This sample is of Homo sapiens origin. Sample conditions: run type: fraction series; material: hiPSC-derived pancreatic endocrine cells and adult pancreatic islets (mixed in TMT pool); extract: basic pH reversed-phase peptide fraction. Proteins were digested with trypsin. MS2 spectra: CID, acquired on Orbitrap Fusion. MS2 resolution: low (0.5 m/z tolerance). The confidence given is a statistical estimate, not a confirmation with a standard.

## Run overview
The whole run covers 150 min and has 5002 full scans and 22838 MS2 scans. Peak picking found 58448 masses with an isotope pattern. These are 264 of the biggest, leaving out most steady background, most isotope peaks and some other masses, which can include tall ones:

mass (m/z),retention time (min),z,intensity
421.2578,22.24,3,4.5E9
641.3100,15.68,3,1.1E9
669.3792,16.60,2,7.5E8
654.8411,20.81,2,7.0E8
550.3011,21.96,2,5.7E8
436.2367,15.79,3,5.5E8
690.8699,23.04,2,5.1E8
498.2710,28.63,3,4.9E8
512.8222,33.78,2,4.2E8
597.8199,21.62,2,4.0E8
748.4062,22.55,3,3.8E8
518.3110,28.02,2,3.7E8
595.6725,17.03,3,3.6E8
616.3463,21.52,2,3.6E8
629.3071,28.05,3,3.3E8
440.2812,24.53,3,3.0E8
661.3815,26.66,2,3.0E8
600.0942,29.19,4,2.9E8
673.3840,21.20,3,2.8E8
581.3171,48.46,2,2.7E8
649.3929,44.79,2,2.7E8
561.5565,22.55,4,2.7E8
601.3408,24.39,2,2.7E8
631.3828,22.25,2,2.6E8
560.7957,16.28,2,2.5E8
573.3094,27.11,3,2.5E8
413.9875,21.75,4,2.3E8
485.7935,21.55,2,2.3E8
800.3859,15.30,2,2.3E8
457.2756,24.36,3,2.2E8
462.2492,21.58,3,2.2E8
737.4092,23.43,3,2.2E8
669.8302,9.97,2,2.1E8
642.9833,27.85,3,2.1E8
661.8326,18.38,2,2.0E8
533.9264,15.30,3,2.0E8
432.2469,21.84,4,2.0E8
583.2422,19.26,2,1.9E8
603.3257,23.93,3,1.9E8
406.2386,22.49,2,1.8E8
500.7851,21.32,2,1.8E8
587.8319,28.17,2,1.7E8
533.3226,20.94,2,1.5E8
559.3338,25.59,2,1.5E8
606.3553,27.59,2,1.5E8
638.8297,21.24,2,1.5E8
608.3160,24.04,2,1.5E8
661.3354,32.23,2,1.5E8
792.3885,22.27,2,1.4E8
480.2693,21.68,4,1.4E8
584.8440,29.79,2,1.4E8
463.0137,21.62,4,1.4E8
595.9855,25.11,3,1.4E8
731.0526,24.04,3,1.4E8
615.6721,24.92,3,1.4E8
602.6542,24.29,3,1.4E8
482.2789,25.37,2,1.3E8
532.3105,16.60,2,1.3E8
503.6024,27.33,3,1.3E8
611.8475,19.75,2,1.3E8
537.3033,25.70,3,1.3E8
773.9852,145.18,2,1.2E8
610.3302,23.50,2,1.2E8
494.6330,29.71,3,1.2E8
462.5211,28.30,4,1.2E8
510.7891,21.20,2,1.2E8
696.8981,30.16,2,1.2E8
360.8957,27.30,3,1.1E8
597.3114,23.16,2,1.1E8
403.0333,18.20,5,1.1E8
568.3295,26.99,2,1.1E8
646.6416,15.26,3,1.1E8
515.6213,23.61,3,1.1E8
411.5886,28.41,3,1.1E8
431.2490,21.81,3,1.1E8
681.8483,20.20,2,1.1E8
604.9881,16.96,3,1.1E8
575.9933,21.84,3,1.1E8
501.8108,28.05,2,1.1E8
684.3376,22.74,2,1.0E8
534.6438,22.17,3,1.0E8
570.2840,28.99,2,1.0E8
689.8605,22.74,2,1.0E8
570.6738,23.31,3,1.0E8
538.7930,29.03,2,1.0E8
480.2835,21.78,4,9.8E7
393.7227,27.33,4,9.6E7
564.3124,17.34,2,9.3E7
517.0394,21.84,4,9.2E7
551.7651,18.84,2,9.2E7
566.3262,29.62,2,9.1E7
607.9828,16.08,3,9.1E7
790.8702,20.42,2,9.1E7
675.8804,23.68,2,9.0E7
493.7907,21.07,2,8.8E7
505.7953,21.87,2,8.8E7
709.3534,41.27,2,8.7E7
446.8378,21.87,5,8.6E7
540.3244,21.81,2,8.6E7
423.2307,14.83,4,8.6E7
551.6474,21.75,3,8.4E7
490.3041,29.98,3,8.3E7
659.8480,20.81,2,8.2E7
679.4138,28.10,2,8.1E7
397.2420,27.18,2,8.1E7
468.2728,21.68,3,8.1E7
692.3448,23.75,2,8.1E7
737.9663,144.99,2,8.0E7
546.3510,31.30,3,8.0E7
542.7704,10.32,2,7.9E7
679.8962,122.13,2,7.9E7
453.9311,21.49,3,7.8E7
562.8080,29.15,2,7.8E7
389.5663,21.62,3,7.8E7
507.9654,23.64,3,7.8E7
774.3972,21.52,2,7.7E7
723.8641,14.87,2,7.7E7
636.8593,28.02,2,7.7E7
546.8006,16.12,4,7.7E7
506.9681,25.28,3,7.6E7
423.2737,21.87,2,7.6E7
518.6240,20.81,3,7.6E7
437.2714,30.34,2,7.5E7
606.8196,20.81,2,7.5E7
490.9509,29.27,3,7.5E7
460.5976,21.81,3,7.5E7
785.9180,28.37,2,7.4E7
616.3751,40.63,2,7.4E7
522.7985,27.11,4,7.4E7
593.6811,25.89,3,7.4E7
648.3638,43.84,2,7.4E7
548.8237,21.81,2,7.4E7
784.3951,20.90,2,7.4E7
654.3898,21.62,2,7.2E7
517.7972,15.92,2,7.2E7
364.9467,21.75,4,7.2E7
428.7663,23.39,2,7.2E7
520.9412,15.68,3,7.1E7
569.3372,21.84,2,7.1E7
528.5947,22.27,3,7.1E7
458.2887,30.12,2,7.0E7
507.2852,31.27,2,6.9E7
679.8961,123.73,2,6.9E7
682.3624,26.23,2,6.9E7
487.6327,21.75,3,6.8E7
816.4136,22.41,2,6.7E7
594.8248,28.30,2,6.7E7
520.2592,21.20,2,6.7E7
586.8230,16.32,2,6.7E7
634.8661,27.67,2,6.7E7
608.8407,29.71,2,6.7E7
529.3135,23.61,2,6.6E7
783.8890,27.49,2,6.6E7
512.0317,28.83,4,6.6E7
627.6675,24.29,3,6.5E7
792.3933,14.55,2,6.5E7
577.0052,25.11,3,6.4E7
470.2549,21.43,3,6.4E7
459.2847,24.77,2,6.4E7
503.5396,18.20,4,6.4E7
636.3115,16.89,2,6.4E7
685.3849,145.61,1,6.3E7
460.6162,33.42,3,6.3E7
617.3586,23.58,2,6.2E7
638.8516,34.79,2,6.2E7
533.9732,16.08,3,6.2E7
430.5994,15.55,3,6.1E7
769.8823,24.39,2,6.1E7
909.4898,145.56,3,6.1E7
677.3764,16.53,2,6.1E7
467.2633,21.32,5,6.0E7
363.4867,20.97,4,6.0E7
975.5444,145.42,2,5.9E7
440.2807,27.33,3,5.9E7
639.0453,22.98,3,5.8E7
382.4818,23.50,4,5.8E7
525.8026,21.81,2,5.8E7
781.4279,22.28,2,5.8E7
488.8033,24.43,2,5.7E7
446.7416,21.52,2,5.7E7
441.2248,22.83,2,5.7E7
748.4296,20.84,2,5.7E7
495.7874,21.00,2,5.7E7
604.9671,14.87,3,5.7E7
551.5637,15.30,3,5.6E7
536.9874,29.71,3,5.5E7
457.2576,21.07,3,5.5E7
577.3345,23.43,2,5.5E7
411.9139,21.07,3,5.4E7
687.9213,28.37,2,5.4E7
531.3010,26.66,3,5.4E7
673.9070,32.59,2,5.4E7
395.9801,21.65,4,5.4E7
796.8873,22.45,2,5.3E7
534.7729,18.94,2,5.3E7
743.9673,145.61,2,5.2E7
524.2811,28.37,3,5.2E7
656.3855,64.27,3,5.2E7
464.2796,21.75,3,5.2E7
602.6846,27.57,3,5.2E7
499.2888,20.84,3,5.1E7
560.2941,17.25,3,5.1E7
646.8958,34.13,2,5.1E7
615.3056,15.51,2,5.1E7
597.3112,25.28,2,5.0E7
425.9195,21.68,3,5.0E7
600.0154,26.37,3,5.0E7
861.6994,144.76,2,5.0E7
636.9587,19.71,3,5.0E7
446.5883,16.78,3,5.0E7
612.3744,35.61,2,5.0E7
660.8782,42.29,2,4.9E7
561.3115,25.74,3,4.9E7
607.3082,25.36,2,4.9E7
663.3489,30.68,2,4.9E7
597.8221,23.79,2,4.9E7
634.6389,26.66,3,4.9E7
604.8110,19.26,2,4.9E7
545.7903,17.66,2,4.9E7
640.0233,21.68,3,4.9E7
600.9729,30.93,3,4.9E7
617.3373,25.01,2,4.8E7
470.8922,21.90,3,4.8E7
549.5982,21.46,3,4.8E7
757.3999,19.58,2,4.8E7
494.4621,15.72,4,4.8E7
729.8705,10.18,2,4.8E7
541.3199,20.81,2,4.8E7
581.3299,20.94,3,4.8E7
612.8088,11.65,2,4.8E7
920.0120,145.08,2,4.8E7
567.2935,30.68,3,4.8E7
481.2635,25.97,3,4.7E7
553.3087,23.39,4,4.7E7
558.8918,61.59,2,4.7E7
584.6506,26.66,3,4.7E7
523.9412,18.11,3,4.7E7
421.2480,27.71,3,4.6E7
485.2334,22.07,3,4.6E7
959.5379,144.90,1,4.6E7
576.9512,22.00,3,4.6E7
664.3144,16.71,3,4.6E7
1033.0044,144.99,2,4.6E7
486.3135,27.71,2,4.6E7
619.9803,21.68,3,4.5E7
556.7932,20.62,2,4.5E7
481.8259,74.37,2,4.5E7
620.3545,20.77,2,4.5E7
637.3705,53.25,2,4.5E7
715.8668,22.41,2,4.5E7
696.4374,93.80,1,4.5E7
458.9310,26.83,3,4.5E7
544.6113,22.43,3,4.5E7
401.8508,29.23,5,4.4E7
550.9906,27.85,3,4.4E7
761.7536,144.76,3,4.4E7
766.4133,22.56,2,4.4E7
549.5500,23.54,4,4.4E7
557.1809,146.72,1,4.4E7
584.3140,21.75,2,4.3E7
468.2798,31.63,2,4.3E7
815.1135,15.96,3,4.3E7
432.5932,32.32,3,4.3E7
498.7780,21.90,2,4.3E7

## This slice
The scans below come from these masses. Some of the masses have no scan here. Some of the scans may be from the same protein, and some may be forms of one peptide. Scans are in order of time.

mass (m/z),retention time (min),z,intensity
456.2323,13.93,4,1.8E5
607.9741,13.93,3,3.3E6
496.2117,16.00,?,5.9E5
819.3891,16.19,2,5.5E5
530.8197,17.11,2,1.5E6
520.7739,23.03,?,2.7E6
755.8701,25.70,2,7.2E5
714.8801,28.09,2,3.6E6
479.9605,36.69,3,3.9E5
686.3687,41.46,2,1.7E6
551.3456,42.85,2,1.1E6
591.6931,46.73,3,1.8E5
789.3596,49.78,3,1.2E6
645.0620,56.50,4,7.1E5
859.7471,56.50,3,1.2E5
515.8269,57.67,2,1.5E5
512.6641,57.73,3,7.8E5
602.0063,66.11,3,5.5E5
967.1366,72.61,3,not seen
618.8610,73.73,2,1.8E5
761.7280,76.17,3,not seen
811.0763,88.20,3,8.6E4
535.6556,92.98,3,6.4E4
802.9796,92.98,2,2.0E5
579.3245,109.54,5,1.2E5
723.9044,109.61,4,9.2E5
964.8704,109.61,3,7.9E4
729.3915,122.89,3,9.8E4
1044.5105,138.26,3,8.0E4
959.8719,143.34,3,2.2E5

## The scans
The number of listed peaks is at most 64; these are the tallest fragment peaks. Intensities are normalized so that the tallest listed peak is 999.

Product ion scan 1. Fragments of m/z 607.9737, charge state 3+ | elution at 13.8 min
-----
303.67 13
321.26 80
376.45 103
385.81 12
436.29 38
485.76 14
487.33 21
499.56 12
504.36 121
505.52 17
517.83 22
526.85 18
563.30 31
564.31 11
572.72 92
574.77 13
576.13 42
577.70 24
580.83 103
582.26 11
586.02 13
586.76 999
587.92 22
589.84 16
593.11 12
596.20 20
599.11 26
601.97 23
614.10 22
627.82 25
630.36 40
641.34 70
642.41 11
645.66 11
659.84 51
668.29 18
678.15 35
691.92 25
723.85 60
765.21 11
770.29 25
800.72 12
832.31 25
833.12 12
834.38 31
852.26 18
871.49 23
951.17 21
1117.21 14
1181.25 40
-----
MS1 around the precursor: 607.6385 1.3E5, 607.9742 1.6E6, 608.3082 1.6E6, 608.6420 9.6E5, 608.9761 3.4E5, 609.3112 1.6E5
What it could be: {"[+229.1629]-AM[+15.9949]DDSSVTEHQK[+229.1629]": "very high"}
Protein: Carnitine O-acetyltransferase (CRAT, P43155)
Annotation:
  321.26 y3++
  376.45 y1 or y8-H2O+++
  436.29 y5++
  487.33 y2-NH3
  504.36 y2
  505.52 y2 13C
  517.83 b8-H2O++
  563.30 b3
  564.31 b3 13C
  572.72 y8++
  630.36 y9++
  641.34 y3
  642.41 y3 13C
  659.84 b10++
  678.15 b4
  723.85 b11++
  770.29 y4
  834.38 b6-H2O
  871.49 y5

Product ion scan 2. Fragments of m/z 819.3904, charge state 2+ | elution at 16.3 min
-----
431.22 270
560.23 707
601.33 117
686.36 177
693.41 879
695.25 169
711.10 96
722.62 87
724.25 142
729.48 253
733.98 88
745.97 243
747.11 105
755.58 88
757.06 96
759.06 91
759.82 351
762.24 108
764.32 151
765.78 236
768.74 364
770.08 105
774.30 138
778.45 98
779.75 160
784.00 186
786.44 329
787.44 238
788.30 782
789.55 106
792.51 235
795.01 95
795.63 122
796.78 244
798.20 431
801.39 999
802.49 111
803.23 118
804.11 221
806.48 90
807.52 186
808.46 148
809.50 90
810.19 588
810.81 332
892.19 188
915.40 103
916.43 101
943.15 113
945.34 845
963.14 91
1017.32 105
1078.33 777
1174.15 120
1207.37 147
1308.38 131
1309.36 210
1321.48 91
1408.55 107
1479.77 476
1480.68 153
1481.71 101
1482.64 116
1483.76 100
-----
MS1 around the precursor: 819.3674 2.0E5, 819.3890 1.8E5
What it could be: {"[+229.1629]-SFGGDAQADEGQAR": "very high"}
Protein: DNA replication licensing factor MCM5 (MCM5, P33992)
Annotation:
  431.22 y4
  560.23 y5
  693.41 b5
  764.32 b6
  810.19 precursor-H2O++
  892.19 b7
  945.34 y9
  1078.33 b9
  1207.37 b10
  1321.48 y13

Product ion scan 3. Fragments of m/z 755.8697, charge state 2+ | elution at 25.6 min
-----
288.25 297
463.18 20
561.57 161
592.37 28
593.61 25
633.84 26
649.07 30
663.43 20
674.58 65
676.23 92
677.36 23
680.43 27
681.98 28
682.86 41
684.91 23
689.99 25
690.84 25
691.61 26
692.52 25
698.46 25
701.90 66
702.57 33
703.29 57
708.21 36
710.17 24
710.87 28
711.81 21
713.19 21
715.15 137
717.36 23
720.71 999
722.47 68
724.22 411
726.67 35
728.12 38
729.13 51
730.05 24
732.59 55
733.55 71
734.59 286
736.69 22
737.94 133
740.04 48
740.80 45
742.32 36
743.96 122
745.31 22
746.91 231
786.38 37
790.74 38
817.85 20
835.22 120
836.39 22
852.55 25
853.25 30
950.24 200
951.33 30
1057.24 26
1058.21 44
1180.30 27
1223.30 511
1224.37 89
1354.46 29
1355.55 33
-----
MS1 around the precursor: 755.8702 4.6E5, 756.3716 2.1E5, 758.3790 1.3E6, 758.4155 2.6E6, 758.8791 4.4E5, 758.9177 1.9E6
What it could be: {"[+229.1629]-TFNQDDSADLR": "very high"}
Protein: Microtubule cross-linking factor 1 (MTCL1, Q9Y4B5)
Annotation:
  288.25 y2
  592.37 b3
  676.23 y6
  677.36 y6 13C
  703.29 b4-NH3
  746.91 precursor-H2O++
  835.22 b5
  836.39 b5 13C
  950.24 b6
  951.33 b6 13C
  1180.30 y10
  1223.30 b9
  1224.37 b9 13C

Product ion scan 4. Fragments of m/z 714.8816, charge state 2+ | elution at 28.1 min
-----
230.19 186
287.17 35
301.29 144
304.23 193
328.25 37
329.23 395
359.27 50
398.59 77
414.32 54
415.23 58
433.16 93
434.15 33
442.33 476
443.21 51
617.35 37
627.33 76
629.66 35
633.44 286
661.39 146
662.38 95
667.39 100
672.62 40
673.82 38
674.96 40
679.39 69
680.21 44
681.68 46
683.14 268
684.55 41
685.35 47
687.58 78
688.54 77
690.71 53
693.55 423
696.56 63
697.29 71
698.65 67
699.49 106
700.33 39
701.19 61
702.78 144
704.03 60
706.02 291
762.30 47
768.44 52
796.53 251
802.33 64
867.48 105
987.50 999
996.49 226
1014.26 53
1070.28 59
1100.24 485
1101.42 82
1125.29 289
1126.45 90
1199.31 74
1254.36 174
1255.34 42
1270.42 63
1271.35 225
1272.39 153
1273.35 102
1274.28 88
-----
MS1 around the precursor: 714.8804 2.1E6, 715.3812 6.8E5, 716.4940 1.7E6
What it could be: {"[+229.1629]-VLPQEAEEER": "very high"}
Protein: StAR-related lipid transfer protein 3 (STARD3, Q14849)
Annotation:
  287.17 y2-NH3
  301.29 a1
  304.23 y2
  329.23 b1
  414.32 a2
  415.23 y3-H2O
  433.16 y3
  434.15 y3 13C
  442.33 b2
  443.21 b2 13C
  633.44 y5
  667.39 b4
  706.02 precursor-H2O++
  762.30 y6
  768.44 a5
  796.53 b5
  867.48 b6
  987.50 y8
  996.49 b7
  1100.24 y9
  1101.42 y9 13C

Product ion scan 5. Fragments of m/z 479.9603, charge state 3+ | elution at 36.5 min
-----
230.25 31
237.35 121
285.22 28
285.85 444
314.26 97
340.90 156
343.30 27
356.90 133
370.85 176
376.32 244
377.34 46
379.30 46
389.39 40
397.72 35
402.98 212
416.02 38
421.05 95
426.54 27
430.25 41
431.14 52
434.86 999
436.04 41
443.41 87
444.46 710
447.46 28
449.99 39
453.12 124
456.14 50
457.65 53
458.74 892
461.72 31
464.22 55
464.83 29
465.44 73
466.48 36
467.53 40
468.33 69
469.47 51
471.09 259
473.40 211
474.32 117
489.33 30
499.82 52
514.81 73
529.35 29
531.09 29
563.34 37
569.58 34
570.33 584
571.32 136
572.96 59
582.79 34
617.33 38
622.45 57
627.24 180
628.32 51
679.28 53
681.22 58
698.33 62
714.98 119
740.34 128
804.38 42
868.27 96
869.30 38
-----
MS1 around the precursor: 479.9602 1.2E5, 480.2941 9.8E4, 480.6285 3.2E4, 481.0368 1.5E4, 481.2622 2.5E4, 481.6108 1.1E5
What it could be: {"[+229.1629]-LM[+15.9949]HIQPPK[+229.1629]": "very high"}
Protein: Mediator of RNA polymerase II transcription subunit 19 (MED19, A0JLT2)
Annotation:
  237.35 y2++
  285.85 y3++
  314.26 b3++
  343.30 b1
  370.85 b4++
  376.32 y1
  377.34 y1 13C
  434.86 b5++
  473.40 y2
  570.33 y3
  571.32 y3 13C
  627.24 b3
  628.32 b3 13C
  698.33 y4
  740.34 b4
  868.27 b5
  869.30 b5 13C

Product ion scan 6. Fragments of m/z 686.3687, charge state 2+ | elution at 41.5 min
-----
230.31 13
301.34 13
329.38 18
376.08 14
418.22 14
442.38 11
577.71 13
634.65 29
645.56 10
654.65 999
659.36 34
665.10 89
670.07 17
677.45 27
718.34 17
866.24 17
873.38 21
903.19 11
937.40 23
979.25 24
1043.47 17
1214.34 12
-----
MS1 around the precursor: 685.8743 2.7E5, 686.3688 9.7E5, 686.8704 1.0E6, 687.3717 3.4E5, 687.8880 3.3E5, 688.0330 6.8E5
What it could be: {"[+229.1629]-VLM[+15.9949]YGQPYR": "high"}
Protein: Seipin (BSCL2, Q96G97)
Annotation:
  442.38 b2
  677.45 precursor-H2O++
  937.40 b6

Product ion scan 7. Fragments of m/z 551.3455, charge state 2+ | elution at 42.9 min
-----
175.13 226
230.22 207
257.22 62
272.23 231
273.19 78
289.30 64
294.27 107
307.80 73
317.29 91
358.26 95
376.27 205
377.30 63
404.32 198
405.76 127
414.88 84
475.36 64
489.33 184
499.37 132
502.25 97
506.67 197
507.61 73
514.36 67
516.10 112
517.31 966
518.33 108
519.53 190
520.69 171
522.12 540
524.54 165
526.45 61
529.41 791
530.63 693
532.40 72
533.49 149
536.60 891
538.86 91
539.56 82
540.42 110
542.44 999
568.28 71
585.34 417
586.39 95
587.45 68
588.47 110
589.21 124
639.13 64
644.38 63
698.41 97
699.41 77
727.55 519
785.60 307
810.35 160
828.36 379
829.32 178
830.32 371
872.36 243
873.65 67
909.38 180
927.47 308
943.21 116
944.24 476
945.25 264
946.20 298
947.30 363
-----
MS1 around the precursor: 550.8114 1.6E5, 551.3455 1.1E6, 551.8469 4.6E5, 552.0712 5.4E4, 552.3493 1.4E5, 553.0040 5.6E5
What it could be: {"[+229.1629]-SSIPITVR": "very high"}
Protein: DNA replication licensing factor MCM5 (MCM5, P33992)
Annotation:
  175.13 y1
  257.22 y2-NH3
  289.30 a1
  317.29 b1
  358.26 y3-NH3
  376.27 a2
  404.32 b2
  489.33 a3
  499.37 b3-H2O
  517.31 b3
  518.33 b3 13C
  542.44 precursor-H2O++
  568.28 y5-NH3
  585.34 y5
  586.39 y5 13C
  698.41 y6
  727.55 b5
  785.60 y7
  810.35 b6-H2O
  828.36 b6
  829.32 b6 13C
  927.47 b7

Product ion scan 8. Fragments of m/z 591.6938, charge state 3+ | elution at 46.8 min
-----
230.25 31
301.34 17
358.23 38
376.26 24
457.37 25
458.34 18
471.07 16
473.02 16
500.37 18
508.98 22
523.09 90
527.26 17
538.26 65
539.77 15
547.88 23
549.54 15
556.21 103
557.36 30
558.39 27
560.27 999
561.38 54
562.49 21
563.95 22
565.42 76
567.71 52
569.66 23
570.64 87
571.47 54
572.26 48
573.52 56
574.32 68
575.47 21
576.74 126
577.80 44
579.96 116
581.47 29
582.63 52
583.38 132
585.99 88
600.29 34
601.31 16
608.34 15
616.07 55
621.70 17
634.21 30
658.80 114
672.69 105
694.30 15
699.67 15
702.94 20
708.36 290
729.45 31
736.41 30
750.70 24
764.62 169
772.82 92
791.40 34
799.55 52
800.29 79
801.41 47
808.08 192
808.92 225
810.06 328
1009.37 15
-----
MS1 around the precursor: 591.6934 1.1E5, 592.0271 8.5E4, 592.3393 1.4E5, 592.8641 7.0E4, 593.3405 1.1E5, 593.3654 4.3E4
What it could be: {"[+229.1629]-QVTK[+229.1629]EEGLALAR": "very high"}
Protein: GTP-binding protein Rit1 (RIT1, Q92963)
Annotation:
  358.23 b1
  457.37 b2
  523.09 b5++
  583.38 y6-NH3
  585.99 precursor-H2O+++
  600.29 y6
  601.31 y6 13C
  616.07 b7++
  658.80 y10++
  672.69 b8++
  708.36 y11++ or b9++
  729.45 y7
  764.62 b10++

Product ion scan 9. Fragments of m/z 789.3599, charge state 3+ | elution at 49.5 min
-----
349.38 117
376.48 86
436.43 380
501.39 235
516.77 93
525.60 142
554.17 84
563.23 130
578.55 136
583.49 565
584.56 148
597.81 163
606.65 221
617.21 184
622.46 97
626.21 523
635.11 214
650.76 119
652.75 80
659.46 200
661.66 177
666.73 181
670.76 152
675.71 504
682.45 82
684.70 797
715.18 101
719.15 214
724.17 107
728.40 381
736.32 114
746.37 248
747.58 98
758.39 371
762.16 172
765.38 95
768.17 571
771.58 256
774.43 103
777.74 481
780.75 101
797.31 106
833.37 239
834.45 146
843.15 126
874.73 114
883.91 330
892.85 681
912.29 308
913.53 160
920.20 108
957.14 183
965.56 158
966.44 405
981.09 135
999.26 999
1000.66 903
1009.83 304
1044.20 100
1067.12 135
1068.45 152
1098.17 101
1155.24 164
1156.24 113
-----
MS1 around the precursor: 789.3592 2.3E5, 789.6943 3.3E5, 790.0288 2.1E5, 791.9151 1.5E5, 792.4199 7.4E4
What it could be: {"[+229.1629]-N[+0.9840]GVGTSSSM[+15.9949]GSGVSDDVFSSSR": "high"}
Protein: Desmoplakin (DSP, P15924)
Annotation:
  349.38 y3
  436.43 y4
  501.39 b3
  578.55 y11++
  583.49 y5
  584.56 y5 13C
  606.65 b11++
  635.11 b12++
  659.46 b5
  682.45 y6
  684.70 b13++
  724.17 y14++
  746.37 b6
  797.31 y7
  833.37 b7
  834.45 b7 13C
  843.15 b16++
  892.85 b17++
  912.29 y8
  957.14 b18-H2O++
  999.26 y9
  1000.66 b19-H2O++
  1009.83 b19++
  1044.20 b20-H2O++

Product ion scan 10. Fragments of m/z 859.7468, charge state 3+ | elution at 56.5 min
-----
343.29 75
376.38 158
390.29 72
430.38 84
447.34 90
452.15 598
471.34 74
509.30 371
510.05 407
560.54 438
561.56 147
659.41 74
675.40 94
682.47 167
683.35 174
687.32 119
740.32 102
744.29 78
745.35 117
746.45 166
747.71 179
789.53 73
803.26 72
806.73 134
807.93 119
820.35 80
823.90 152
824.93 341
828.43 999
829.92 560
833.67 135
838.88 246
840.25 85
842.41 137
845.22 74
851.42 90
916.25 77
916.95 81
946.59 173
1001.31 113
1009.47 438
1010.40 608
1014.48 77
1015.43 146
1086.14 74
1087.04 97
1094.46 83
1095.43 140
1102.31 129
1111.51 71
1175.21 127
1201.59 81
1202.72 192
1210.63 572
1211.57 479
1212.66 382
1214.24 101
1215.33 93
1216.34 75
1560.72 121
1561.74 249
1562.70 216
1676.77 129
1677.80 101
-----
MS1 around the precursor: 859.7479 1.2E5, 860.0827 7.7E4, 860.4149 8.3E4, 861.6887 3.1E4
What it could be: {"[+229.1629]-C[+57.0215]C[+57.0215]HGDLLEC[+57.0215]ADDRADLAK[+229.1629]": "very high"}
Protein: Albumin (ALB, P02769, Bos taurus), a common contaminant
Annotation:
  376.38 y1
  390.29 b1
  430.38 b5++ or y2-NH3
  447.34 y2
  452.15 y6++
  509.30 y7++
  560.54 y3
  561.56 y3 13C
  659.41 a3
  675.40 y4
  682.47 y10++
  687.32 b3
  744.29 b4
  746.45 y5
  803.26 y12++
  1009.47 b15++
  1014.48 y16++
  1094.46 y17++
  1560.72 b11

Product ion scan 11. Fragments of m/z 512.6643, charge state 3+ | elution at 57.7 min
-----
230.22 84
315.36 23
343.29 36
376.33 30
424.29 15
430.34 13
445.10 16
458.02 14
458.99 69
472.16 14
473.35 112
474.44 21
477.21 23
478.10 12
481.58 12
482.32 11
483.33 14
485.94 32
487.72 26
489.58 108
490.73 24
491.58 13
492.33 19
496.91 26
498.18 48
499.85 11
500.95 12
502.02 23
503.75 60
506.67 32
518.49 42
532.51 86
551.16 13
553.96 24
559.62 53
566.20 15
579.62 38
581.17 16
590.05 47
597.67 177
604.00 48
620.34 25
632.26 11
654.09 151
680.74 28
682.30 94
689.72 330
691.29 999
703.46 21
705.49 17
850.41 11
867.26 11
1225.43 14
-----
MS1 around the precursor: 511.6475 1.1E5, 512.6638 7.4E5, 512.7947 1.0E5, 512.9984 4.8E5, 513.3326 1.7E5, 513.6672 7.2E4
What it could be: {"[+229.1629]-LSQ[+0.9840]K[+229.1629]FPK[+229.1629]": "very high"}
Protein: Albumin (ALB, P02769, Bos taurus), a common contaminant
Annotation:
  315.36 a1
  343.29 b1
  376.33 y1
  430.34 b2
  458.99 b4++
  473.35 y2
  474.44 y2 13C
  489.58 y4++
  506.67 precursor-H2O+++
  532.51 b5++
  553.96 y5++
  597.67 y6++
  620.34 y3

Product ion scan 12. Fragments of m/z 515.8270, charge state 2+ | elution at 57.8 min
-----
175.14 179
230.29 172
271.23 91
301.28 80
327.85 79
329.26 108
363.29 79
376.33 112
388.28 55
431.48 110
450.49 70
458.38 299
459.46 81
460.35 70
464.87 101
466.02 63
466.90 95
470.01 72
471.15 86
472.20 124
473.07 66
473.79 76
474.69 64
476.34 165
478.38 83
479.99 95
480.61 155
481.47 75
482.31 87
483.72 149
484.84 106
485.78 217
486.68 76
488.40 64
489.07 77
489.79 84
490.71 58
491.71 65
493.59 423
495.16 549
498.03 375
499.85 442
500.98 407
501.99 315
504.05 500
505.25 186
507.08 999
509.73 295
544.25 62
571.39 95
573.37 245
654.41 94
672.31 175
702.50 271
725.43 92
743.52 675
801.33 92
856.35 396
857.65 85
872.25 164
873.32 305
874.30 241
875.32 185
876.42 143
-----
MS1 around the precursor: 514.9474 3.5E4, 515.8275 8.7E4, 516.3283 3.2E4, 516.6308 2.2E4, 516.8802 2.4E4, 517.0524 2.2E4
What it could be: {"[+229.1629]-VELTALR": "high"}
Protein: Major facilitator superfamily domain-containing protein 12 (MFSD12, Q6NUT3)
Annotation:
  175.14 y1
  271.23 y2-NH3
  301.28 a1
  329.26 b1
  458.38 b2
  459.46 b2 13C
  507.08 precursor-H2O++
  571.39 b3
  573.37 y5
  654.41 b4-H2O
  672.31 b4
  702.50 y6
  725.43 b5-H2O
  743.52 b5
  856.35 b6

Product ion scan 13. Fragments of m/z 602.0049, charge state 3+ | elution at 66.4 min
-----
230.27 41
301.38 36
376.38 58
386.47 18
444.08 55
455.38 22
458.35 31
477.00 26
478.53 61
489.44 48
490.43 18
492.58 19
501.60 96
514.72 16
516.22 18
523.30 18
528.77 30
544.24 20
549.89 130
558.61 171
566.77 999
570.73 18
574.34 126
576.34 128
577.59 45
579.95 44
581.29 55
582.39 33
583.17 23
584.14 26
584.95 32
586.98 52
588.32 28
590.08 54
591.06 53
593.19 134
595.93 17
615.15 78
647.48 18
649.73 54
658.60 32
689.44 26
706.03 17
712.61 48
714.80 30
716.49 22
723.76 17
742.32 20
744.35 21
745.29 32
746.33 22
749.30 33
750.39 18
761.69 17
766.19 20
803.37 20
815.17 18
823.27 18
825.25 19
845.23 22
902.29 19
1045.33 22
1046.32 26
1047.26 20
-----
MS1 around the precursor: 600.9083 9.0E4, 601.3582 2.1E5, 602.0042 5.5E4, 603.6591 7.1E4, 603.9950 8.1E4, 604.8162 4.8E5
What it could be: {"[+229.1629]-LNYEHDNISLK[+229.1629]": "very high"}
Protein: U3 small nucleolar RNA-associated protein 4 homolog (UTP4, Q969X6)
Annotation:
  376.38 y1
  489.44 y2
  490.43 y2 13C
  501.60 b6++
  558.61 b7++
  576.34 y3
  593.19 y8++
  658.60 b9++
  689.44 y4
  714.80 b10++
  749.30 b4
  750.39 b4 13C

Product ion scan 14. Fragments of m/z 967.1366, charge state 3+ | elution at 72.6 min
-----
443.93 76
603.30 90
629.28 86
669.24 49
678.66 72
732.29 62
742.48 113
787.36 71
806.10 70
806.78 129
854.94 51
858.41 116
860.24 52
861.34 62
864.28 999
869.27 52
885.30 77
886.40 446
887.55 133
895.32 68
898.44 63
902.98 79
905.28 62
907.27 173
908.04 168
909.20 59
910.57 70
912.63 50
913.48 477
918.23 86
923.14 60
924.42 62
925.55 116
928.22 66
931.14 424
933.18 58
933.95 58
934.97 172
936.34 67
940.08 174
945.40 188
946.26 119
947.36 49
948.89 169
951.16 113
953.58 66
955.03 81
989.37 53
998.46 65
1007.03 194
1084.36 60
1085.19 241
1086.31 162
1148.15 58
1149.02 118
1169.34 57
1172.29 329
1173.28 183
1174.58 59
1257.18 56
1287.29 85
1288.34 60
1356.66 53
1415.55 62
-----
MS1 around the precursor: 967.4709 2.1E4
What it could be: {"[+229.1629]-RC[+57.0215]QLVPWSVQQDSPGAQEGC[+57.0215]GPGR at M+1": "high", "[+229.1629]-RC[+57.0215]Q[+0.9840]LVPWSVQQDSPGAQEGC[+57.0215]GPGR": "very low"}
Deamidation and a 13C precursor both add about 1 Da.
Protein: Thrombospondin type-1 domain-containing protein 7A (THSD7A, Q9UPZ6)
Annotation under the best match:
  603.30 y6
  732.29 y7
  742.48 b10++
  787.36 b4
  806.78 b11++
  858.41 a5
  860.24 y8
  864.28 b12++
  869.27 b5-NH3
  886.40 b5
  887.55 b5 13C
  907.27 b13++
  931.14 y9
  1007.03 y19++
  1085.19 y11
  1086.31 y11 13C
  1149.02 b18++
  1169.34 b7
  1172.29 y12
  1173.28 y12 13C
  1287.29 y13
  1288.34 y13 13C
  1415.55 y14

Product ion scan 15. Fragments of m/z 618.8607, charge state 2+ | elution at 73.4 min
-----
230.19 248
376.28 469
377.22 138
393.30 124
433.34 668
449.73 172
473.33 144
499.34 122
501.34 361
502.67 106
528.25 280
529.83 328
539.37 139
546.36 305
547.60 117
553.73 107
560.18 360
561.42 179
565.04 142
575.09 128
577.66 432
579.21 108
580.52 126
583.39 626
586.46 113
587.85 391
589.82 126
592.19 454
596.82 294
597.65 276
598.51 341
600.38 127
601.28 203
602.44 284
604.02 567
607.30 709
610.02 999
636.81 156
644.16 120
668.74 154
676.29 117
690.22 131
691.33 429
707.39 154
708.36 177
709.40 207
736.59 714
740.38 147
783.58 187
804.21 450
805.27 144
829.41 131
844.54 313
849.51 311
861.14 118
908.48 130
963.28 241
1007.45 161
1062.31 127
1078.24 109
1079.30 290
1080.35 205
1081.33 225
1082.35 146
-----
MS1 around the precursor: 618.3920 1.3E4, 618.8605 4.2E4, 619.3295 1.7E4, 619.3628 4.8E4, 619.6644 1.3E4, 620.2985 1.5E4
What it could be: {"[+229.1629]-YTLEINVR": "very high"}
Protein: Polyunsaturated fatty acid lipoxygenase ALOX15 (ALOX15, P16050)
Annotation:
  393.30 b1
  501.34 y4
  607.30 b3
  610.02 precursor-H2O++
  844.54 y7
  849.51 b5

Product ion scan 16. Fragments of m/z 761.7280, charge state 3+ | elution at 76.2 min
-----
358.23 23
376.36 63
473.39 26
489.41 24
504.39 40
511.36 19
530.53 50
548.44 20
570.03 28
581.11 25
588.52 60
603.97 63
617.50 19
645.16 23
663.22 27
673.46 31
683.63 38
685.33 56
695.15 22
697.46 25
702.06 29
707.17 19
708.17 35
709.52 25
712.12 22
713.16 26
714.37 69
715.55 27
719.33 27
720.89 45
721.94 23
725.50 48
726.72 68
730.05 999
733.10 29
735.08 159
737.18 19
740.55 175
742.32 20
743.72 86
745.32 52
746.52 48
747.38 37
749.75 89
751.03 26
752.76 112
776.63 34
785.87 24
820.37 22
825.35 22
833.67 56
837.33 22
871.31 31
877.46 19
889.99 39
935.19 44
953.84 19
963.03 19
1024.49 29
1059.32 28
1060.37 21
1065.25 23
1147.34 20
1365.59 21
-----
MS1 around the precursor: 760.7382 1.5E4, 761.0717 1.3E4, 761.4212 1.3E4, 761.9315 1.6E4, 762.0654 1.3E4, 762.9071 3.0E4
What it could be: none found

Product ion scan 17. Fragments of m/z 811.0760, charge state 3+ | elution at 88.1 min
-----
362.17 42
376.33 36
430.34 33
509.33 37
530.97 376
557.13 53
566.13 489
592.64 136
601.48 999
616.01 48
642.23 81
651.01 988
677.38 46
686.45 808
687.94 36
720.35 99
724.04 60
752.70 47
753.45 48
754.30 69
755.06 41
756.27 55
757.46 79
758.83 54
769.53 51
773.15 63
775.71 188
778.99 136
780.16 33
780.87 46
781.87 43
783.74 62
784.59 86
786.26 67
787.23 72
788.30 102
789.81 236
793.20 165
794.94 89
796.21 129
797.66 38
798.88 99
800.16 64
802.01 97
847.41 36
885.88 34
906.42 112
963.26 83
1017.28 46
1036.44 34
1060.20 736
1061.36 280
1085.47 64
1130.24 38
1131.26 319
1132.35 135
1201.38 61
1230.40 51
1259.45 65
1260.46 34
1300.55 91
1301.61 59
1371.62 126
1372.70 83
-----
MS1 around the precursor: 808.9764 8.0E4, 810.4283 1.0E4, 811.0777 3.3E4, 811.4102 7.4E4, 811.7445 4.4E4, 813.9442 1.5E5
What it could be: {"[+229.1629]-SISSSNPDLAVAPGSVDDEVSR": "high"}
Protein: Dedicator of cytokinesis protein 6 (DOCK6, Q96HP0)
Annotation:
  430.34 b2
  530.97 y10++
  566.13 y11++
  601.48 b10++
  651.01 b11++ or y13++
  677.38 b12-H2O++
  686.45 b12++
  720.35 y6
  754.30 b14-H2O++
  787.23 b6-H2O
  788.30 b6-NH3
  847.41 b16-H2O++
  906.42 y8
  963.26 y9
  1017.28 b8
  1060.20 y10
  1061.36 y10 13C
  1085.47 b20++
  1131.26 y11
  1132.35 y11 13C
  1201.38 b10
  1230.40 y12
  1300.55 b11
  1371.62 b12
  1372.70 b12 13C

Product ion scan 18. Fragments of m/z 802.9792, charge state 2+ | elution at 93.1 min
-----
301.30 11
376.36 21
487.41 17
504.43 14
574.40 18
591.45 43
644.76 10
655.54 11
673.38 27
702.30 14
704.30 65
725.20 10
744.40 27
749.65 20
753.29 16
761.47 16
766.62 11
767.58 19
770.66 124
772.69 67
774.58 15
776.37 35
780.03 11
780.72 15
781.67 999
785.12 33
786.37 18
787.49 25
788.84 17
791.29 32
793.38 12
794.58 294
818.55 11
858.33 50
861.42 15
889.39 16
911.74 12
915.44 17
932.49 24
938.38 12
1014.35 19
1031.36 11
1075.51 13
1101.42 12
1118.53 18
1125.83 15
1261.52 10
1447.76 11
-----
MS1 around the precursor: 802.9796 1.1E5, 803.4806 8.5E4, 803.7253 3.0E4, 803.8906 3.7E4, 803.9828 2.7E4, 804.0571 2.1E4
What it could be: {"[+229.1629]-AWSVAR[+0.9840]LSQK[+229.1629]": "high"}
Protein: Albumin (ALB, P02769, Bos taurus), a common contaminant
Annotation:
  376.36 y1
  591.45 y3
  673.38 b4
  704.30 y4
  744.40 b5
  932.49 y6

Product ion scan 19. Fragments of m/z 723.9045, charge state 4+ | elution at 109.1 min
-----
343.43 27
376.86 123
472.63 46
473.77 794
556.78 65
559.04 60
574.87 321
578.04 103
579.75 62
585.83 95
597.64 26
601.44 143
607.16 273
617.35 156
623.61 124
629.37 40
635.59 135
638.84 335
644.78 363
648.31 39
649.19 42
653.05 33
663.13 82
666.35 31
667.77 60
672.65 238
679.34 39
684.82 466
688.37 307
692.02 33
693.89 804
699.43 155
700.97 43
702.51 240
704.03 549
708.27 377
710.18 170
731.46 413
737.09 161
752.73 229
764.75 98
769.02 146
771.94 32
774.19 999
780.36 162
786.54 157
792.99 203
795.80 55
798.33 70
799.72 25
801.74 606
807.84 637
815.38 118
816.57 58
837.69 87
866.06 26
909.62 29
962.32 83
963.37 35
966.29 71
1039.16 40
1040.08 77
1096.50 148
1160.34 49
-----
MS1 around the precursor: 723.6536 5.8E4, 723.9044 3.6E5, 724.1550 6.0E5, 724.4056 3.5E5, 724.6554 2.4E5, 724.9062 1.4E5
What it could be: {"[+229.1629]-LK[+229.1629]GEM[+15.9949]M[+15.9949]DLQHGSLFLQTPK[+229.1629]": "very high"}
Protein: L-lactate dehydrogenase B chain (LDHB, P07195)
Annotation:
  343.43 b1
  473.77 y2
  556.78 y3-H2O
  574.87 y3
  578.04 b11+++
  644.78 b13+++
  679.34 y10++
  700.97 b2
  731.46 b15+++
  774.19 b16+++
  799.72 y12++
  807.84 b17+++
  837.69 b10++
  966.29 b13++
  1096.50 b15++

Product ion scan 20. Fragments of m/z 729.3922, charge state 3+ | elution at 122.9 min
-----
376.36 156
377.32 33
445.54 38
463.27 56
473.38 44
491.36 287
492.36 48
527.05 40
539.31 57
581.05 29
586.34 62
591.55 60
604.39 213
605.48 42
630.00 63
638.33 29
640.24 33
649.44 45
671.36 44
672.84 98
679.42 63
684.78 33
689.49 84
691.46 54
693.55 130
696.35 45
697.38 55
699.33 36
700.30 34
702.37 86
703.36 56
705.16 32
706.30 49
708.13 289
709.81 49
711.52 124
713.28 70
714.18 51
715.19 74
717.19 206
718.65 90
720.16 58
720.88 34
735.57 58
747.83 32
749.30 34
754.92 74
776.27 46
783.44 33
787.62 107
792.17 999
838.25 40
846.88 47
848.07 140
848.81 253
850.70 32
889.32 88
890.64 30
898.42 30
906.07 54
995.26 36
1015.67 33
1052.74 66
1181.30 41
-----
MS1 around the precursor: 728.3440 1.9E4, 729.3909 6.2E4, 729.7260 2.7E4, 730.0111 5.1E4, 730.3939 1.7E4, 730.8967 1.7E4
What it could be: {"[+229.1629]-VTAM[+15.9949]QLYEC[+57.0215]QLIDK[+229.1629]": "very high"}
Protein: Desmoplakin (DSP, P15924)
Annotation:
  376.36 y1
  377.32 y1 13C
  491.36 y2
  492.36 y2 13C
  604.39 y3
  605.48 y3 13C
  649.44 y8++
  792.17 b11++
  848.81 b12++
  889.32 b6
  1052.74 b7

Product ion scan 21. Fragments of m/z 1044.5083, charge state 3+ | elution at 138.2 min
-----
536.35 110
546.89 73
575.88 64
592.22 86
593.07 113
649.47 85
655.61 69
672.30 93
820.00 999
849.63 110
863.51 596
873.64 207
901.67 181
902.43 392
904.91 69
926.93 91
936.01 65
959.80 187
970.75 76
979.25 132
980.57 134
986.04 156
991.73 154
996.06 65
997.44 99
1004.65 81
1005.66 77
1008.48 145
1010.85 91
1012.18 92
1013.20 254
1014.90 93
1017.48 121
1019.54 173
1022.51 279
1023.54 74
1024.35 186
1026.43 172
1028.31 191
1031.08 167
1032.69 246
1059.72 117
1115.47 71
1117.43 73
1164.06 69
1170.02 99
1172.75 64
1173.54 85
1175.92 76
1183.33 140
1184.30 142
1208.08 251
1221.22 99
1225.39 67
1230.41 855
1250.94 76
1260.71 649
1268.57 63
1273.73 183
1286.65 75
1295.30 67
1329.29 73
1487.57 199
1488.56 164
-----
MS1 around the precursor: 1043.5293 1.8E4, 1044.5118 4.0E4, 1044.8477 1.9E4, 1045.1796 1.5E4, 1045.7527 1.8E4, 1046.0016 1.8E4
What it could be: unidentified

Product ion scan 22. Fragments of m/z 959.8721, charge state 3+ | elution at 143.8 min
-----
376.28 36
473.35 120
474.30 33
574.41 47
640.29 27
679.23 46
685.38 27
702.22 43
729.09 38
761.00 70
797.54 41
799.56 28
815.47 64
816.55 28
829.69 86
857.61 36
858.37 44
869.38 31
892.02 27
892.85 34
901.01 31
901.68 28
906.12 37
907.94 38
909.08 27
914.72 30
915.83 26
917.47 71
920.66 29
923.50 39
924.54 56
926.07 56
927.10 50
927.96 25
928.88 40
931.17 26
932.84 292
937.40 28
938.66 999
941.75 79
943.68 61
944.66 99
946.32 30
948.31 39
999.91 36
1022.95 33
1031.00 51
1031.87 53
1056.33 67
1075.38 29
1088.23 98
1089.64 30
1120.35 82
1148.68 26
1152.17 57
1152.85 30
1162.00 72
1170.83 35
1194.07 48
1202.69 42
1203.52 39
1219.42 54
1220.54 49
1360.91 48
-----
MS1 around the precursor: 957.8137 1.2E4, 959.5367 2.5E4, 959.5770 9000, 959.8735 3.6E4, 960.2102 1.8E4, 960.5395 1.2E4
What it could be: {"[+229.1629]-LK[+229.1629]GEMM[+15.9949]DLQHGSLFLQTPK[+229.1629] at M+1": "low", "[+229.1629]-LK[+229.1629]GEM[+15.9949]MDLQHGSLFLQTPK[+229.1629] at M+1": "low"}
Localization is not certain.
Protein: L-lactate dehydrogenase B chain (LDHB, P07195)
Annotation under the best match:
  376.28 y1
  473.35 y2
  474.30 y2 13C
  574.41 y3
  761.00 b9++
  797.54 y5-H2O
  799.56 y12++
  815.47 y5
  816.55 y5 13C
  829.69 b10++
  944.66 y6-H2O
  1088.23 b15++
  1152.17 b16++

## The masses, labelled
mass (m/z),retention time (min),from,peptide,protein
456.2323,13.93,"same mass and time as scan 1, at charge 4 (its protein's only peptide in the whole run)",[+229.1629]-AM[+15.9949]DDSSVTEHQK[+229.1629],CRAT (rests on one peptide)
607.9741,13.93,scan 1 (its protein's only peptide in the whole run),[+229.1629]-AM[+15.9949]DDSSVTEHQK[+229.1629],CRAT (rests on one peptide)
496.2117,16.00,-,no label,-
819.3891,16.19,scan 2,[+229.1629]-SFGGDAQADEGQAR,MCM5
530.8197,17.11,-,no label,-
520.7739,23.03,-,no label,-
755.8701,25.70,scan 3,[+229.1629]-TFNQDDSADLR,MTCL1
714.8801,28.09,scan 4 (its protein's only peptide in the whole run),[+229.1629]-VLPQEAEEER,STARD3 (rests on one peptide)
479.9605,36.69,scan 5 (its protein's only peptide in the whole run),[+229.1629]-LM[+15.9949]HIQPPK[+229.1629],MED19 (rests on one peptide)
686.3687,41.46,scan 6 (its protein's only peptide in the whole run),[+229.1629]-VLM[+15.9949]YGQPYR,BSCL2 (rests on one peptide)
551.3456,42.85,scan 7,[+229.1629]-SSIPITVR,MCM5
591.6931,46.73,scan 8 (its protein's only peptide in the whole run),[+229.1629]-QVTK[+229.1629]EEGLALAR,RIT1 (rests on one peptide)
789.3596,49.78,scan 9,[+229.1629]-N[+0.9840]GVGTSSSM[+15.9949]GSGVSDDVFSSSR,DSP
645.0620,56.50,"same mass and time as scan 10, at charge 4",[+229.1629]-C[+57.0215]C[+57.0215]HGDLLEC[+57.0215]ADDRADLAK[+229.1629],"ALB of Bos taurus, a contaminant"
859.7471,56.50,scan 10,[+229.1629]-C[+57.0215]C[+57.0215]HGDLLEC[+57.0215]ADDRADLAK[+229.1629],"ALB of Bos taurus, a contaminant"
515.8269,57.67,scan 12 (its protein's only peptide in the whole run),[+229.1629]-VELTALR,MFSD12 (rests on one peptide)
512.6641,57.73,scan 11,[+229.1629]-LSQ[+0.9840]K[+229.1629]FPK[+229.1629],"ALB of Bos taurus, a contaminant"
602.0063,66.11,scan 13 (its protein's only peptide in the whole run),[+229.1629]-LNYEHDNISLK[+229.1629],UTP4 (rests on one peptide)
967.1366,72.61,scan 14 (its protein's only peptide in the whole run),[+229.1629]-RC[+57.0215]QLVPWSVQQDSPGAQEGC[+57.0215]GPGR at M+1,THSD7A (rests on one peptide)
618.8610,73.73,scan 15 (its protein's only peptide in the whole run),[+229.1629]-YTLEINVR,ALOX15 (rests on one peptide)
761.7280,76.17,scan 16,no label,-
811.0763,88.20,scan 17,[+229.1629]-SISSSNPDLAVAPGSVDDEVSR,DOCK6
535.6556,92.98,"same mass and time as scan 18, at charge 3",[+229.1629]-AWSVAR[+0.9840]LSQK[+229.1629],"ALB of Bos taurus, a contaminant"
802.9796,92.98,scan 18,[+229.1629]-AWSVAR[+0.9840]LSQK[+229.1629],"ALB of Bos taurus, a contaminant"
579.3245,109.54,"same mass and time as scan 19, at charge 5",[+229.1629]-LK[+229.1629]GEM[+15.9949]M[+15.9949]DLQHGSLFLQTPK[+229.1629],LDHB
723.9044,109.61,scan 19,[+229.1629]-LK[+229.1629]GEM[+15.9949]M[+15.9949]DLQHGSLFLQTPK[+229.1629],LDHB
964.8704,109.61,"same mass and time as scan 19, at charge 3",[+229.1629]-LK[+229.1629]GEM[+15.9949]M[+15.9949]DLQHGSLFLQTPK[+229.1629],LDHB
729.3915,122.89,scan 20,[+229.1629]-VTAM[+15.9949]QLYEC[+57.0215]QLIDK[+229.1629],DSP
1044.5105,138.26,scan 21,no label,-
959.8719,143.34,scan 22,[+229.1629]-LK[+229.1629]GEMM[+15.9949]DLQHGSLFLQTPK[+229.1629] at M+1 (site uncertain),LDHB

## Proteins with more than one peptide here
- Scans 2 and 7: 2 peptides of DNA replication licensing factor MCM5 (MCM5, P33992). These scans cover residues 14-27 and 604-611 of its 734 residues.
- Scans 9 and 20: 2 peptides of Desmoplakin (DSP, P15924). These scans cover residues 1975-1988 and 2565-2586 of its 2871 residues.
- Scans 10, 11 and 18: 3 peptides of Albumin (ALB, P02769, Bos taurus), a common contaminant. These scans cover residues 236-248 and 268-285 of its 607 residues.